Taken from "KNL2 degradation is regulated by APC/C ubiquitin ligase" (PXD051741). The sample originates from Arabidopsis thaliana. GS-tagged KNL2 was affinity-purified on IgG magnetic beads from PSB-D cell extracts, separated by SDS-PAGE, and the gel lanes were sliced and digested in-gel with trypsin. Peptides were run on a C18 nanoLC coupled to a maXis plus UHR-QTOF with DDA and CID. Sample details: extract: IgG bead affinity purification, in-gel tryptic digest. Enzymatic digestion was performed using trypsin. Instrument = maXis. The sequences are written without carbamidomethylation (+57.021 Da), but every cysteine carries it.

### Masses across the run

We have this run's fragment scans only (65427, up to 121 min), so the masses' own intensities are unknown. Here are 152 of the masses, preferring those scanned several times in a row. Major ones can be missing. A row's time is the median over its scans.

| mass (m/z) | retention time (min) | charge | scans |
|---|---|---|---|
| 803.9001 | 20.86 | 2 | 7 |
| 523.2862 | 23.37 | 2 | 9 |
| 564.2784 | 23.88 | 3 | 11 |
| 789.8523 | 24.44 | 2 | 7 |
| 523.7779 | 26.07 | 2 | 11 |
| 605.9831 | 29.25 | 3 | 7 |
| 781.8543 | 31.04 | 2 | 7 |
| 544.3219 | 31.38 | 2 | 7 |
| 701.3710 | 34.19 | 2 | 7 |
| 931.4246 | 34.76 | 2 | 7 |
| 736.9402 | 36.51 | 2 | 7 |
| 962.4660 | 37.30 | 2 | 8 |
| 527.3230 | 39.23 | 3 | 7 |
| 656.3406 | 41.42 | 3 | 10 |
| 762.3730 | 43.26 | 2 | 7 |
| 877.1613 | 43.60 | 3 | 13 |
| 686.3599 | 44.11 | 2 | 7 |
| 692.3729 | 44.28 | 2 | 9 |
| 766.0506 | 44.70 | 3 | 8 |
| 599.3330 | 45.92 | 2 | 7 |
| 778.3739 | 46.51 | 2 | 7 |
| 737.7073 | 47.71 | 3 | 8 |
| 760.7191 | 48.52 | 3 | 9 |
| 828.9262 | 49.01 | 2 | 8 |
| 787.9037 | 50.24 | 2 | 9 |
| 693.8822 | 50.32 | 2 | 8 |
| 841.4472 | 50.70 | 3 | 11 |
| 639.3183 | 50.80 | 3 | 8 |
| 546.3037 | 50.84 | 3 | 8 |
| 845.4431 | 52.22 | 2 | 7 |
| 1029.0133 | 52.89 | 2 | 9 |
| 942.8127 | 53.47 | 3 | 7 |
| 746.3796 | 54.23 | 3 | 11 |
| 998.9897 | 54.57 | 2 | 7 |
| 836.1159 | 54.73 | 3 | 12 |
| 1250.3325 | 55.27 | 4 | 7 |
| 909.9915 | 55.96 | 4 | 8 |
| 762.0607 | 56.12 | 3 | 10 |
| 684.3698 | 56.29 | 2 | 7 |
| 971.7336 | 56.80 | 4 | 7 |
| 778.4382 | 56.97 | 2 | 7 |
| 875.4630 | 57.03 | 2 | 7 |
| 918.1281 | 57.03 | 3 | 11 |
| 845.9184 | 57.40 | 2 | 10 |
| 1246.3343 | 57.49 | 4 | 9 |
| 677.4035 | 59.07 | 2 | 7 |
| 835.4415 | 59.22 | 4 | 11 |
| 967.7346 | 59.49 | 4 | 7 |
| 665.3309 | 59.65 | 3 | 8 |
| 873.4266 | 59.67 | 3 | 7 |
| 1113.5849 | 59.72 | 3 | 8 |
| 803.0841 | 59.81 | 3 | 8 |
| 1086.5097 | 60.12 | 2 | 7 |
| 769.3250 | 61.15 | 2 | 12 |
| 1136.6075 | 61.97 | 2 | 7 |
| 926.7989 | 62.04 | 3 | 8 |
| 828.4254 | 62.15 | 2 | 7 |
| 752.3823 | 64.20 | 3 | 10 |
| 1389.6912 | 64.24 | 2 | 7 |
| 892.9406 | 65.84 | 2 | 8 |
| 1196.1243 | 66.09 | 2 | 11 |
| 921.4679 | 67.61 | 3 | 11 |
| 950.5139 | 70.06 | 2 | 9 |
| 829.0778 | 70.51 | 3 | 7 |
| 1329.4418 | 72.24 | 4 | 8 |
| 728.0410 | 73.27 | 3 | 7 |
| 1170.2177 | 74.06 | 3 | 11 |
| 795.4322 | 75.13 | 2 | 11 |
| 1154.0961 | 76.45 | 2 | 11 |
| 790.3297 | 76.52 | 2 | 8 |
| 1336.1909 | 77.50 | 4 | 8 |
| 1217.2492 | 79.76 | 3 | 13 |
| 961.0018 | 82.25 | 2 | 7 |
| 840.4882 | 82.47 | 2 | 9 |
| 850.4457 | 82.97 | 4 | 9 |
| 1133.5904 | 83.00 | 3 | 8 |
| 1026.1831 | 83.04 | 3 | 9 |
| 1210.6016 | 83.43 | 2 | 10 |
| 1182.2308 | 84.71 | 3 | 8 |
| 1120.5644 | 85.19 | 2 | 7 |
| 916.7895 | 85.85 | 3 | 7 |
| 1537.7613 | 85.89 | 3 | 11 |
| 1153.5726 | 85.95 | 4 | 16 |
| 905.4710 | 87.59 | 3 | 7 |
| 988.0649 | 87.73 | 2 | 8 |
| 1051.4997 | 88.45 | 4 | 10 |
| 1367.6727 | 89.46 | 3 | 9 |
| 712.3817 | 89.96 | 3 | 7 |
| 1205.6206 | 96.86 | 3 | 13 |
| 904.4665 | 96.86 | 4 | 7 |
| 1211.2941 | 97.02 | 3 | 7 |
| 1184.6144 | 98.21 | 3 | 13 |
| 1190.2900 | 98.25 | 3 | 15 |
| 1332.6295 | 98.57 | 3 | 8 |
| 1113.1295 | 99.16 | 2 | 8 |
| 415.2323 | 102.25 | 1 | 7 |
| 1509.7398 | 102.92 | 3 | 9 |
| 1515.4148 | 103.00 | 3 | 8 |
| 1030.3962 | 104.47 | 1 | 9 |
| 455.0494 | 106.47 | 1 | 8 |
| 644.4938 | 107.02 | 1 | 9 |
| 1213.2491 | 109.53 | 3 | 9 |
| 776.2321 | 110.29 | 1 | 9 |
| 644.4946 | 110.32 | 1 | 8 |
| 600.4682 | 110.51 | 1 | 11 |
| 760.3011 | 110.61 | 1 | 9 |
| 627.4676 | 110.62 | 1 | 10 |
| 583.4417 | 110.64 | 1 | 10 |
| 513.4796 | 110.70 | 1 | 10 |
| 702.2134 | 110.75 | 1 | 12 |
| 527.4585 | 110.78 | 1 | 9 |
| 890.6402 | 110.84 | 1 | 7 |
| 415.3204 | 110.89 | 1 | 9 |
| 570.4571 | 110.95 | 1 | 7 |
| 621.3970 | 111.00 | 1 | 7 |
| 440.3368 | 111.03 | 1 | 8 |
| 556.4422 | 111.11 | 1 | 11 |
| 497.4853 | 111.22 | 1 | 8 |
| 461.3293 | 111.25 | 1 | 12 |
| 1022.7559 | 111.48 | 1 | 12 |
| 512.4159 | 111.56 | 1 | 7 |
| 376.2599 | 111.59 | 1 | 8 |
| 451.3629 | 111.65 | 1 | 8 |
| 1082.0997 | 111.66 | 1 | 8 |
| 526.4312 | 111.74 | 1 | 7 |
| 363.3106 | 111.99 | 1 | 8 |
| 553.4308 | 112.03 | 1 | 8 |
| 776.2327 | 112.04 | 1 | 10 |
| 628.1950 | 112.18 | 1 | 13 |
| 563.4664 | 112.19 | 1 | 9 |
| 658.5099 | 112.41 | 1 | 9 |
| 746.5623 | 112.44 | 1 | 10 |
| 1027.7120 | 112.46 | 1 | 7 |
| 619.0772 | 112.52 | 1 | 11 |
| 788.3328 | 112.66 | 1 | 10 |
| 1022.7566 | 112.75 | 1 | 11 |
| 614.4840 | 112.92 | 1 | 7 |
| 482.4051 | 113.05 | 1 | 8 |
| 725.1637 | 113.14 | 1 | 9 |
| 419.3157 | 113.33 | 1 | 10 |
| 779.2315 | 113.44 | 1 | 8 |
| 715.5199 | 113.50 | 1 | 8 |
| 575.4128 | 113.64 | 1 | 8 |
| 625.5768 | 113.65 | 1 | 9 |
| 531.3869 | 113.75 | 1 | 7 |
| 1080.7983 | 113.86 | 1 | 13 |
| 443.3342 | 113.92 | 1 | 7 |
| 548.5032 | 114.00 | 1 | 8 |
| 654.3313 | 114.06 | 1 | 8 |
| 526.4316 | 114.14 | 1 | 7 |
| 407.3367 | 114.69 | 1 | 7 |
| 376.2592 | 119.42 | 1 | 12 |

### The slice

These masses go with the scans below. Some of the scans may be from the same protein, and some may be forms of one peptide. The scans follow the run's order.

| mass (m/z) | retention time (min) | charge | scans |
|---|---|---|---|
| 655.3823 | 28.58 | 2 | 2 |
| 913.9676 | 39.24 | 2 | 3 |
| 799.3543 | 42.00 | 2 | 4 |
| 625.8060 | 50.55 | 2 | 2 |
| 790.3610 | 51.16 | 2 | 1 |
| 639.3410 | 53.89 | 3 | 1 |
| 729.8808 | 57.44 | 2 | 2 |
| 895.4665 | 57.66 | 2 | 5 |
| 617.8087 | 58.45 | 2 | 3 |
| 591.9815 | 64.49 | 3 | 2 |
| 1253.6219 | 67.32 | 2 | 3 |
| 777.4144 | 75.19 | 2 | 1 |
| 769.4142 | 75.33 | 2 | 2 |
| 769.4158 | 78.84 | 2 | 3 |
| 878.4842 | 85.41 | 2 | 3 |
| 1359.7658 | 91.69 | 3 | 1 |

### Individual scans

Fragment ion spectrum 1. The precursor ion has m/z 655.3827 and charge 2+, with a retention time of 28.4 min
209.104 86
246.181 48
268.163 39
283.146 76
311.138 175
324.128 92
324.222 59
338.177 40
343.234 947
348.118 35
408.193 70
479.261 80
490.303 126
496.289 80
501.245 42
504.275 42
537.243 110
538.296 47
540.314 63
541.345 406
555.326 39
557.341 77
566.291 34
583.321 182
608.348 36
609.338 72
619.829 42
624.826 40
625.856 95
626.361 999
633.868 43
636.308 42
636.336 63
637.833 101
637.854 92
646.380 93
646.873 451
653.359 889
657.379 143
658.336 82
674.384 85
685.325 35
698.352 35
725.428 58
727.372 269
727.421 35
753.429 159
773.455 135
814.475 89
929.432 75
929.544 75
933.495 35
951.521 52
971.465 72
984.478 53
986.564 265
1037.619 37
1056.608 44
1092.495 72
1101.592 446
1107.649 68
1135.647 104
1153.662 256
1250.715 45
Marked peaks:
ion	m/z
y(5)+	557.34
y(8)+	814.48
y(10)+	1056.61
y(11)+	1153.66
b(4)+	496.29
b(5)+	583.32
b(7)+	753.43
b(9)+	951.52
b(11)+	1135.65
y(5)-NH3+	540.31
b(4)-NH3+	479.26
b(5)-NH3+	566.29
a(5)+	555.33
a(7)+	725.43
a(11)+	1107.65
prec-H2O++	646.38
prec-NH3++	646.87
Best match: RPIESAVPTLAR 0.99
Source protein: Vacuolar-sorting protein BRO1 (BRO1, F4HXZ1)

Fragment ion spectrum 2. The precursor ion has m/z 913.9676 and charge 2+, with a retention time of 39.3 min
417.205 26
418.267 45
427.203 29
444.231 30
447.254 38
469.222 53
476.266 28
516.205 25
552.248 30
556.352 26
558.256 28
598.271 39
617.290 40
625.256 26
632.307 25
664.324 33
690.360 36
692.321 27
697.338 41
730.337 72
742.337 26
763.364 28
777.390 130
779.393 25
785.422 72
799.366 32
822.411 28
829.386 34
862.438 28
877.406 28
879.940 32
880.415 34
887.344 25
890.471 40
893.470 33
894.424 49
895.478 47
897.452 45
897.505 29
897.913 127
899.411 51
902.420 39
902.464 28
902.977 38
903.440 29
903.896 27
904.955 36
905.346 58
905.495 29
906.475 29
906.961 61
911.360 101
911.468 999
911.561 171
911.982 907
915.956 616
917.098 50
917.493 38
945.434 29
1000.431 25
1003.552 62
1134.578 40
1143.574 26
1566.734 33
Marked peaks: no assignments
Best match: unknown

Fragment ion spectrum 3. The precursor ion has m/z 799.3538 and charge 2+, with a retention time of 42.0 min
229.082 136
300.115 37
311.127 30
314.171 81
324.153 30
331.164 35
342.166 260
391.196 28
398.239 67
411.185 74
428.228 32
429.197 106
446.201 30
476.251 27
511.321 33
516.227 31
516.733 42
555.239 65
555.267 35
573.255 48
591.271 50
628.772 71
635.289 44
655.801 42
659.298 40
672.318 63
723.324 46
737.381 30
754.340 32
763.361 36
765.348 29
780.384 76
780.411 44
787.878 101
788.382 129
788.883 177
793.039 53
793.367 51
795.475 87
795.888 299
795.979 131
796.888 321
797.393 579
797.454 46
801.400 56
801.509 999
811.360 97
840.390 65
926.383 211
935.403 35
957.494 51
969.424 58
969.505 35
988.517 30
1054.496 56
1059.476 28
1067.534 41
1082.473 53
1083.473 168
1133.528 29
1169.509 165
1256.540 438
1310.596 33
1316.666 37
Marked peaks:
ion	m/z
y(8)+	1082.47
y(9)+	1169.51
b(4)+	429.20
b(5)+	516.23
b(4)-H2O+	411.19
Best match: ELGESELNWDDYK 0.60
Source protein: Steroid (22S)-hydroxylase (CYP90B1, O64989), if the peptide is right

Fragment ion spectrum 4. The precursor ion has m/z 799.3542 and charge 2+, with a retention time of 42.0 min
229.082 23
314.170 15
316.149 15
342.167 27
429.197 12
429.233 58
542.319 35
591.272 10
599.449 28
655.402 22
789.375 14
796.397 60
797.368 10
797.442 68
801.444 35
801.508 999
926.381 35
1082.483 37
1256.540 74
Marked peaks:
ion	m/z
y(8)+	1082.48
b(4)+	429.20
Best match: ELGESELNWDDYK 0.60
Source protein: Steroid (22S)-hydroxylase (CYP90B1, O64989), if the peptide is right

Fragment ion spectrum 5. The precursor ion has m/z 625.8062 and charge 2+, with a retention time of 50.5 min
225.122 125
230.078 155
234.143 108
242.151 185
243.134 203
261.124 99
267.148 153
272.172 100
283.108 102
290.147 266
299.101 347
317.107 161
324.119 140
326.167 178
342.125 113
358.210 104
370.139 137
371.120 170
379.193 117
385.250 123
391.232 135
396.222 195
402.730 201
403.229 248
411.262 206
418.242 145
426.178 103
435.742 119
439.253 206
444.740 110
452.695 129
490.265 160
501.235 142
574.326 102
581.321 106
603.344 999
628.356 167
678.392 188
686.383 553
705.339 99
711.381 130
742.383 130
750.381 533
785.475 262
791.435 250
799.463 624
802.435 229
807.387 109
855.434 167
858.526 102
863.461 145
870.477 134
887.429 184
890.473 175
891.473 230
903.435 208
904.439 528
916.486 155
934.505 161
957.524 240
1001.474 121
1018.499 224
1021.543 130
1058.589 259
Marked peaks:
ion	m/z
y(2)+	290.15
y(3)+	403.23
y(5)+	603.34
y(6)+	750.38
y(7)+	863.46
y(8)+	934.51
y(9)+	1021.54
b(2)+	230.08
b(3)+	317.11
b(5)+	501.24
y(6)-CH4SO+	686.38
y(7)-CH4SO+	799.46
y(8)-H2O+	916.49
b(3)-H2O+	299.10
b(4)-H2O+	370.14
b(4)-NH3+	371.12
Best match: DNSALM[Oxidation]SILDR 0.99
Source protein: Vacuolar-sorting protein BRO1 (BRO1, F4HXZ1)

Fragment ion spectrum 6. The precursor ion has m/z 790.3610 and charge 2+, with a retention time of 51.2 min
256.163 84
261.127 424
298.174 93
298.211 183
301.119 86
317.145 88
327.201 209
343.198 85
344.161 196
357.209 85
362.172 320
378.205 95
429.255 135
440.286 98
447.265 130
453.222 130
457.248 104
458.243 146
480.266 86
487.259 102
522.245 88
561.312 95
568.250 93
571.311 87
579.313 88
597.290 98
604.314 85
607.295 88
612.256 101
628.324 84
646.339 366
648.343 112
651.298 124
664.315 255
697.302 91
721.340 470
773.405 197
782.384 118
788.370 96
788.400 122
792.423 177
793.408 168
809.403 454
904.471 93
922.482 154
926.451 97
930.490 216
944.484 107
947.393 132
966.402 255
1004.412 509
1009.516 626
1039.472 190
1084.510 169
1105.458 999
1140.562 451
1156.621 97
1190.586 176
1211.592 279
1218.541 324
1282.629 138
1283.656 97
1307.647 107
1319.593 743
Marked peaks:
ion	m/z
y(3)+	453.22
y(4)+	568.25
y(5)+	697.30
y(7)+	947.39
y(8)+	1004.41
y(9)+	1105.46
y(10)+	1218.54
y(11)+	1319.59
b(2)+	261.13
b(3)+	362.17
y(11)-H2O++	651.30
b(3)-CH4SO+	298.17
b(3)-H2O+	344.16
b(4)-H2O+	457.25
Best match: LM[Oxidation]TITGSYEDMFR 0.99
Source protein: Vacuolar-sorting protein BRO1 (BRO1, F4HXZ1)

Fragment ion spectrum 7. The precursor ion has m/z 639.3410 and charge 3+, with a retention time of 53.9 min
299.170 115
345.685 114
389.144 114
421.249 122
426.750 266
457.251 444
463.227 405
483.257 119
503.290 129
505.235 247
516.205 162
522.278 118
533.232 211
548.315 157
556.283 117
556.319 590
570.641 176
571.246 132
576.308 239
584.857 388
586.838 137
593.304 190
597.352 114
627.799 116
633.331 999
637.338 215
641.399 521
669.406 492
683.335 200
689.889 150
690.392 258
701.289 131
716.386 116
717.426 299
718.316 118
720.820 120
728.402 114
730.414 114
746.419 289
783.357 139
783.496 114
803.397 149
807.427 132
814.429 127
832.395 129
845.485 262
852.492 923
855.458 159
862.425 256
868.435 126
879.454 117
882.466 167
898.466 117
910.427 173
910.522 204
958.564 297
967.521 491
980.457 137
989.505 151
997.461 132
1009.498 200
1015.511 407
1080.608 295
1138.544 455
Marked peaks:
ion	m/z
y(5)+	463.23
y(6)+	576.31
y(7)+	633.33
y(8)+	746.42
y(10)+	989.51
b(7)+	814.43
y(8)-H2O+	728.40
b(6)-H2O+	683.34
Best match: EISKDQILDQLGLGGSSR 0.90
Source protein: Protein transport protein SEC23 E (SEC23E, Q9LUG1)

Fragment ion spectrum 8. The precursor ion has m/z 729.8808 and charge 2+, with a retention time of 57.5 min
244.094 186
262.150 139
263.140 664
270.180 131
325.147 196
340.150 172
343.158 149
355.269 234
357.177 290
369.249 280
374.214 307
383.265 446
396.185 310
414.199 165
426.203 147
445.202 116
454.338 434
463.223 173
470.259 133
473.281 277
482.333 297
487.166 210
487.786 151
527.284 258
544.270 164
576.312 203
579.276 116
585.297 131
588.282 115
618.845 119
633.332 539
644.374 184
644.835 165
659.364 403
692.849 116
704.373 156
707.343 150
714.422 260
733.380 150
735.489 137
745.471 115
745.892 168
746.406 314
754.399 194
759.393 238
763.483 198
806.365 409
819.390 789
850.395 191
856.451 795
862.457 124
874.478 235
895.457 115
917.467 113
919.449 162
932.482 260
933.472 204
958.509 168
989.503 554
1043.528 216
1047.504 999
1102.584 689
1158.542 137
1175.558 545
Against scan 7, this peptide measures about 457.25 Da lighter. Shared peaks include scan 7's y(5)+, y(6)+, y(7)+, y(8)+ and y(10)+. Moved by the same mass: that scan's b(7)+ to 357.18 (b(3)+ here).
Marked peaks:
ion	m/z
y(2)+	262.15
y(5)+	463.22
y(6)+	576.31
y(7)+	633.33
y(8)+	746.41
y(9)+	874.48
y(10)+	989.50
y(11)+	1102.58
b(2)+	244.09
b(3)+	357.18
b(4)+	470.26
b(5)+	585.30
y(9)-H2O+	856.45
b(3)-NH3+	340.15
internal-DQLG	414.20
Best match: DQILDQLGLGGSSR 0.99
Source protein: Protein transport protein SEC23 E (SEC23E, Q9LUG1)

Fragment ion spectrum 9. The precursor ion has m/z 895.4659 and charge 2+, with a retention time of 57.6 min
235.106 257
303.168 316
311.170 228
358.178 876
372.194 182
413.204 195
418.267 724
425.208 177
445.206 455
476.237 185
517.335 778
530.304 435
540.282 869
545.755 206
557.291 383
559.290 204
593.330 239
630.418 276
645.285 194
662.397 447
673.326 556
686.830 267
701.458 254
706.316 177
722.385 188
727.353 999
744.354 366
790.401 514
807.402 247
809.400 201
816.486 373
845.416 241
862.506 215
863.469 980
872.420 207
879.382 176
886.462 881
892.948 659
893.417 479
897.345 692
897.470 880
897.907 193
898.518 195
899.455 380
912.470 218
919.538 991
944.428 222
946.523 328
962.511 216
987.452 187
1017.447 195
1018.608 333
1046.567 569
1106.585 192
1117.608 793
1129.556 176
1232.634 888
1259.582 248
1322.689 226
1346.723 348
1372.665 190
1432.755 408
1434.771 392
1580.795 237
Marked peaks:
ion	m/z
y(4)+	418.27
y(5)+	517.34
y(6)+	630.42
y(7)+	701.46
y(8)+	816.49
y(10)+	1046.57
y(11)+	1117.61
y(12)+	1232.63
y(14)+	1432.76
y(15)++	790.40
b(3)+	358.18
b(4)+	445.21
b(6)+	673.33
b(7)+	744.35
b(8)+	845.42
b(13)+	1372.67
b(5)-H2O+	540.28
prec-CH4SO++	863.47
prec-H2O++	886.46
Best match: PIM[Oxidation]SLDATEDAIVGTLK 0.99
Source protein: Vacuolar-sorting protein BRO1 (BRO1, F4HXZ1)

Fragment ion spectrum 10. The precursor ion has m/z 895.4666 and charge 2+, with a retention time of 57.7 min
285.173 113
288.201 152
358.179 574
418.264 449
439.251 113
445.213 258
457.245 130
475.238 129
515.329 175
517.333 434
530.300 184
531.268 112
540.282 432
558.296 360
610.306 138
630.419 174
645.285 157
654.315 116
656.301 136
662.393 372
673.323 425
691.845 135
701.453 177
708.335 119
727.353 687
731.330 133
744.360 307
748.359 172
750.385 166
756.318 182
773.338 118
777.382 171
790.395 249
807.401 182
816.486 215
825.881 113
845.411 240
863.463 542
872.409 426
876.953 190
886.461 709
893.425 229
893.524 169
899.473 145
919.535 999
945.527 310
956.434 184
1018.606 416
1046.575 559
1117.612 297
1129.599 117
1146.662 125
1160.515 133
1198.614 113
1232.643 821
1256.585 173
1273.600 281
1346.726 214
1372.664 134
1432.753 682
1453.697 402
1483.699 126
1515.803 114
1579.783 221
Same precursor as scan 9 and at about the same time. Shared peaks include scan 9's y(6)+, y(7)+, y(8)+, y(10)+, y(11)+, y(12)+, y(14)+ and y(15)++.
Marked peaks:
ion	m/z
y(4)+	418.26
y(5)+	517.33
y(6)+	630.42
y(7)+	701.45
y(8)+	816.49
y(9)+	945.53
y(10)+	1046.58
y(11)+	1117.61
y(12)+	1232.64
y(14)+	1432.75
y(15)+	1579.78
y(15)++	790.40
b(3)+	358.18
b(4)+	445.21
b(5)+	558.30
b(6)+	673.32
b(7)+	744.36
b(8)+	845.41
b(11)+	1160.52
b(12)+	1273.60
b(13)+	1372.66
b(5)-H2O+	540.28
b(9)-H2O+	956.43
a(5)+	530.30
prec-CH4SO++	863.46
prec-H2O++	886.46
Best match: PIM[Oxidation]SLDATEDAIVGTLK 0.99
Source protein: Vacuolar-sorting protein BRO1 (BRO1, F4HXZ1)

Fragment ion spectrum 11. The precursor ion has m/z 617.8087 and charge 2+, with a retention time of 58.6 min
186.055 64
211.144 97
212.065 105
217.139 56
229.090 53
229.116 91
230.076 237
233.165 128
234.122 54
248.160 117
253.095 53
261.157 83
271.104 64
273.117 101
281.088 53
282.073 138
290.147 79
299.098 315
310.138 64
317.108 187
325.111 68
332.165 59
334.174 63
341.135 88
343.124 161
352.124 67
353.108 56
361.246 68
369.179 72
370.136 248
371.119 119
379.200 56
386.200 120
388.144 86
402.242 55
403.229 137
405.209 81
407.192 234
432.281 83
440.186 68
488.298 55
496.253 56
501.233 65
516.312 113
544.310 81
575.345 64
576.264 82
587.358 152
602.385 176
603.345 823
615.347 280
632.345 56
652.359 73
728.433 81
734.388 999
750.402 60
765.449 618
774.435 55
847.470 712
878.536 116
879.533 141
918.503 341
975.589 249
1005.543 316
Against scan 5, the neutral mass is about 15.99 Da lighter. Shared peaks include that scan's b(2)+, b(3)+, b(5)+, y(2)+, y(3)+ and y(5)+. Shifted by that mass: scan 5's y(6)+ to 734.39, y(7)+ to 847.47, y(8)+ to 918.50, y(9)+ to 1005.54.
Marked peaks:
ion	m/z
y(2)+	290.15
y(3)+	403.23
y(4)+	516.31
y(5)+	603.35
y(6)+	734.39
y(7)+	847.47
y(8)+	918.50
y(9)+	1005.54
b(2)+	230.08
b(3)+	317.11
b(4)+	388.14
b(5)+	501.23
y(2)-NH3+	273.12
y(3)-NH3+	386.20
b(2)-H2O+	212.07
b(3)-H2O+	299.10
b(4)-H2O+	370.14
b(4)-NH3+	371.12
internal-LD	229.12
internal-LMS	332.17
Best match: DNSALMSILDR 0.99
Source protein: Vacuolar-sorting protein BRO1 (BRO1, F4HXZ1)
Apparently also in the isolation window: FLPLYGLAITK [z=2] - y(2)+ 248.16, b(2)+ 261.16, y(3)+ 361.25, y(4)+ 432.28, y(6)+ 602.39, y(7)+ 765.45, y(8)+ 878.54, y(9)+ 975.59

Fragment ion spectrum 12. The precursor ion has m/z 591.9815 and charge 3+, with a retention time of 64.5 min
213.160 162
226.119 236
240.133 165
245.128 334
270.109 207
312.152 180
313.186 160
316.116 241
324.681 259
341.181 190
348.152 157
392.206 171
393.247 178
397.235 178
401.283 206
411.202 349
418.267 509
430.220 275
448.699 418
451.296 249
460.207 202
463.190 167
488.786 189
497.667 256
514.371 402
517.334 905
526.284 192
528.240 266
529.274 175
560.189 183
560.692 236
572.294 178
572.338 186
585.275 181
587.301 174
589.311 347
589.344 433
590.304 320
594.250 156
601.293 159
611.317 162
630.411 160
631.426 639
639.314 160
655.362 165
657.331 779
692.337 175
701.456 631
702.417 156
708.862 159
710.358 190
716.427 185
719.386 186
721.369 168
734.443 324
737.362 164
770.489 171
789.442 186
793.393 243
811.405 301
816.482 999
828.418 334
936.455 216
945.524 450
Against scan 9, the neutral mass is about 15.99 Da lighter. Recurring here: that scan's y(4)+, y(5)+, y(6)+, y(7)+ and y(8)+. Moved by the same mass: scan 9's b(6)+ to 657.33.
Marked peaks:
ion	m/z
y(4)+	418.27
y(5)+	517.33
y(6)+	630.41
y(7)+	701.46
y(8)+	816.48
y(9)+	945.52
b(6)+	657.33
b(4)-H2O+	411.20
b(6)-H2O+	639.31
b(7)-H2O+	710.36
b(8)-H2O+	811.41
internal-EDA	316.12
Best match: PIMSLDATEDAIVGTLK 0.90
Source protein: Vacuolar-sorting protein BRO1 (BRO1, F4HXZ1)

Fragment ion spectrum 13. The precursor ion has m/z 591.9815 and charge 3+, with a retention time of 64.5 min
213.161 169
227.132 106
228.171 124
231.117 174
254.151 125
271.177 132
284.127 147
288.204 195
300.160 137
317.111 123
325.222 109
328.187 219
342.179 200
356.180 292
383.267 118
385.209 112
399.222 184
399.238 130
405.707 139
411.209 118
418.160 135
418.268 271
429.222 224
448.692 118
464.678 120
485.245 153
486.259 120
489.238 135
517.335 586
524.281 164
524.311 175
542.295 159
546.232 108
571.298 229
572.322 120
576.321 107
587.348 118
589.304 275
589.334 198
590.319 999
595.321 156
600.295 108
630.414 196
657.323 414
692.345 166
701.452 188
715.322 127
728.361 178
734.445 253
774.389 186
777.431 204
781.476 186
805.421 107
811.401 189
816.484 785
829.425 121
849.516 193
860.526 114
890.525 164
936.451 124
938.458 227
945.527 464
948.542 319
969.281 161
The same precursor as scan 12 and at about the same time. The peaks in common include that scan's b(6)+, y(4)+, y(5)+, y(6)+, y(7)+, y(8)+ and y(9)+.
Marked peaks:
ion	m/z
y(4)+	418.27
y(5)+	517.34
y(6)+	630.41
y(7)+	701.45
y(8)+	816.48
y(9)+	945.53
b(3)+	342.18
b(4)+	429.22
b(5)+	542.30
b(6)+	657.32
b(7)+	728.36
b(8)+	829.43
b(4)-H2O+	411.21
b(5)-H2O+	524.28
b(8)-H2O+	811.40
internal-DAIV	399.22
Best match: PIMSLDATEDAIVGTLK 0.99
Source protein: Vacuolar-sorting protein BRO1 (BRO1, F4HXZ1)

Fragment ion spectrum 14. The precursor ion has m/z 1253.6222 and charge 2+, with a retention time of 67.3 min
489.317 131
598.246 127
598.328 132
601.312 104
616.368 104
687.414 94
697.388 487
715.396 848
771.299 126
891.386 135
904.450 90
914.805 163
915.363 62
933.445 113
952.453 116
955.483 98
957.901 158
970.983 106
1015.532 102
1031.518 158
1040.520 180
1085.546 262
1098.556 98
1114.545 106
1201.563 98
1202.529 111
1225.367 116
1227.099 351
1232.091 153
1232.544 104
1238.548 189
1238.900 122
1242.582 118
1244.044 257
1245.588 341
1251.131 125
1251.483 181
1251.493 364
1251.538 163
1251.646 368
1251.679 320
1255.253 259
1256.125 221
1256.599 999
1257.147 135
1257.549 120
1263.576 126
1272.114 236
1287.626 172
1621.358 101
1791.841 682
Marked peaks: no assignments
Best match: unassigned

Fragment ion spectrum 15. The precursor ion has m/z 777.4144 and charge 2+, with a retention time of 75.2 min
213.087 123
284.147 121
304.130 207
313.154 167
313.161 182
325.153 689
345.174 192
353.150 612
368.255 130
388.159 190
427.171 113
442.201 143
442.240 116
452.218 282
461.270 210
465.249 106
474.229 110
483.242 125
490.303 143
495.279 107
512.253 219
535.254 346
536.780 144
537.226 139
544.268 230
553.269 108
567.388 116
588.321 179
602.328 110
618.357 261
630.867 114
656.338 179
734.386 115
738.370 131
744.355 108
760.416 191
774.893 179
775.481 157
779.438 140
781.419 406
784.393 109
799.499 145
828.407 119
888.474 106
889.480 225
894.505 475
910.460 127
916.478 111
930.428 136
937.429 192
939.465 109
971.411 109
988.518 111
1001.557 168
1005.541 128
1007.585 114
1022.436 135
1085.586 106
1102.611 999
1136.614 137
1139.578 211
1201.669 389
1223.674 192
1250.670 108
Marked peaks:
ion	m/z
y(4)+	461.27
y(7)+	760.42
y(8)+	888.47
y(9)+	1001.56
y(10)+	1102.61
y(11)+	1201.67
b(2)+	353.15
b(3)+	452.22
b(4)+	553.27
y(10)-NH3+	1085.59
b(4)-H2O+	535.25
a(2)+	325.15
Best match: [Acetyl]-FYVTLQDAITNVK 0.85
Source protein: Vacuolar-sorting protein BRO1 (BRO1, F4HXZ1)

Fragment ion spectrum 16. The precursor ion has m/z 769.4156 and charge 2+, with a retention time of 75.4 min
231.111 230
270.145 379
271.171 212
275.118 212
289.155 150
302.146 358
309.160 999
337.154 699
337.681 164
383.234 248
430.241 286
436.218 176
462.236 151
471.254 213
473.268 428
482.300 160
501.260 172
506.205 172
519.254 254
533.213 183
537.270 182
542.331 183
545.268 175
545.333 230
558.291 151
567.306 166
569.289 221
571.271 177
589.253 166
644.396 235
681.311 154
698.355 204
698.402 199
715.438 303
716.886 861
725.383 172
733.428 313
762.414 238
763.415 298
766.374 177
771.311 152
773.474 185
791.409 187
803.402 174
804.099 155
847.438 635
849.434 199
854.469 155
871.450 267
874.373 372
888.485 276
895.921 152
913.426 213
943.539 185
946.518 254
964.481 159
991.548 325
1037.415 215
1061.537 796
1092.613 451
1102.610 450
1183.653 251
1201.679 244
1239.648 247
Marked peaks:
ion	m/z
y(8)+	888.49
y(10)+	1102.61
y(11)+	1201.68
b(2)+	337.15
b(3)+	436.22
b(4)+	537.27
b(8)+	964.48
y(8)-NH3+	871.45
y(11)-H2O+	1183.65
b(4)-H2O+	519.25
a(2)+	309.16
Best match: [Delta:H(2)C(2)]-FYVTLQDAITNVK 0.40
Source protein: Vacuolar-sorting protein BRO1 (BRO1, F4HXZ1), if the peptide is right

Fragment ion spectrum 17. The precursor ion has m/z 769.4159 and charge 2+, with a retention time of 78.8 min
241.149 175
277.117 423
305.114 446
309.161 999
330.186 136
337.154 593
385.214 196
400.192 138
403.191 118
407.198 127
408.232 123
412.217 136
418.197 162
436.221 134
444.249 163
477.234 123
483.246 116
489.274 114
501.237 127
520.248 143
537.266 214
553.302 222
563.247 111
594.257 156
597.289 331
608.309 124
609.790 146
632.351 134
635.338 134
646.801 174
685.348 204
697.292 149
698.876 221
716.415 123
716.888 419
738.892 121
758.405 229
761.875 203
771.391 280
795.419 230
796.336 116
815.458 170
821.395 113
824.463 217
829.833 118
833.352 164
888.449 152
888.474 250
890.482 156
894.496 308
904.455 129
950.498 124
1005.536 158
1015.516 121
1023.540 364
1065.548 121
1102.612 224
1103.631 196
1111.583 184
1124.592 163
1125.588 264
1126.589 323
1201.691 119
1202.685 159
Marked peaks:
ion	m/z
y(8)+	888.47
y(10)+	1102.61
y(11)+	1201.69
b(2)+	337.15
b(3)+	436.22
b(4)+	537.27
y(4)-NH3+	444.25
b(5)-H2O+	632.35
a(2)+	309.16
a(3)+	408.23
y(11)+ isotope	1202.69
Best match: [Delta:H(2)C(2)]-FYVTLQDAITNVK 0.40
Source protein: Vacuolar-sorting protein BRO1 (BRO1, F4HXZ1), if the peptide is right

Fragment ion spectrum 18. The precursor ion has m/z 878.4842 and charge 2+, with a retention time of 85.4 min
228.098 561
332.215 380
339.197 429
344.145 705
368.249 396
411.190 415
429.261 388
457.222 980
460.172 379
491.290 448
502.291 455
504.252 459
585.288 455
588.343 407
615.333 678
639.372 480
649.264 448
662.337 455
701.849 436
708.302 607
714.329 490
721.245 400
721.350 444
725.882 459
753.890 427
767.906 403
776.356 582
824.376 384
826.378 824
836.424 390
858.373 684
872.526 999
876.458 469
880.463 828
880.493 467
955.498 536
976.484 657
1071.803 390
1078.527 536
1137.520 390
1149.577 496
Marked peaks: no assignments
Best match: not identified

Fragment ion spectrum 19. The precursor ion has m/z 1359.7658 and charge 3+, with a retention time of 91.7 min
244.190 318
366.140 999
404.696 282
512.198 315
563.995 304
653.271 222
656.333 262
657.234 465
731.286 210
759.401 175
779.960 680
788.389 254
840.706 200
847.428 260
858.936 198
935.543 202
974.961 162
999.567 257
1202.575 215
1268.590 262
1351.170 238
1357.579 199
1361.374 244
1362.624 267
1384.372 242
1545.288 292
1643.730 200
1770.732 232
Marked peaks: no assignments
Best match: none found

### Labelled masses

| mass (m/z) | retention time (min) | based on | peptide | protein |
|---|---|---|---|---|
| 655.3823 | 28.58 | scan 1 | RPIESAVPTLAR | BRO1 |
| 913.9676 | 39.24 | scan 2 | not assigned | - |
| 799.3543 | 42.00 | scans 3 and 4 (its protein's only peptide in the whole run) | ELGESELNWDDYK (uncertain) | CYP90B1, if the peptide is right (rests on one peptide) |
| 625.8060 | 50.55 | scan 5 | DNSALM[Oxidation]SILDR | BRO1 |
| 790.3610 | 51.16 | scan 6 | LM[Oxidation]TITGSYEDMFR | BRO1 |
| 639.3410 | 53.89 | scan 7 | EISKDQILDQLGLGGSSR | SEC23E |
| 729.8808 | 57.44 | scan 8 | DQILDQLGLGGSSR | SEC23E |
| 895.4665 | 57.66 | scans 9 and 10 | PIM[Oxidation]SLDATEDAIVGTLK | BRO1 |
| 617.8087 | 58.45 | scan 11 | DNSALMSILDR | BRO1 |
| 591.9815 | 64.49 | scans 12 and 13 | PIMSLDATEDAIVGTLK | BRO1 |
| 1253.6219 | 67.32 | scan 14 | not assigned | - |
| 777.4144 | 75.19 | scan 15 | [Acetyl]-FYVTLQDAITNVK | BRO1 |
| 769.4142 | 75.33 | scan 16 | [Delta:H(2)C(2)]-FYVTLQDAITNVK (only a guess) | BRO1, if the peptide is right |
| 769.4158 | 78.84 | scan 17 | [Delta:H(2)C(2)]-FYVTLQDAITNVK (only a guess) | BRO1, if the peptide is right |
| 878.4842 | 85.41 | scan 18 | not assigned | - |
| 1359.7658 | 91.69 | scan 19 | not assigned | - |

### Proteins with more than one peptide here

- Scans 1, 5, 6, 9, 10, 11, 12, 13 and 15: 5 peptides of Vacuolar-sorting protein BRO1 (BRO1, F4HXZ1). These scans cover residues 527-566, 599-611 and 685-697 of its 846 residues. Scans 16 and 17 may belong here too.
- Scans 7 and 8: 2 peptides of Protein transport protein SEC23 E (SEC23E, Q9LUG1). These scans cover residues 196-213 of its 765 residues.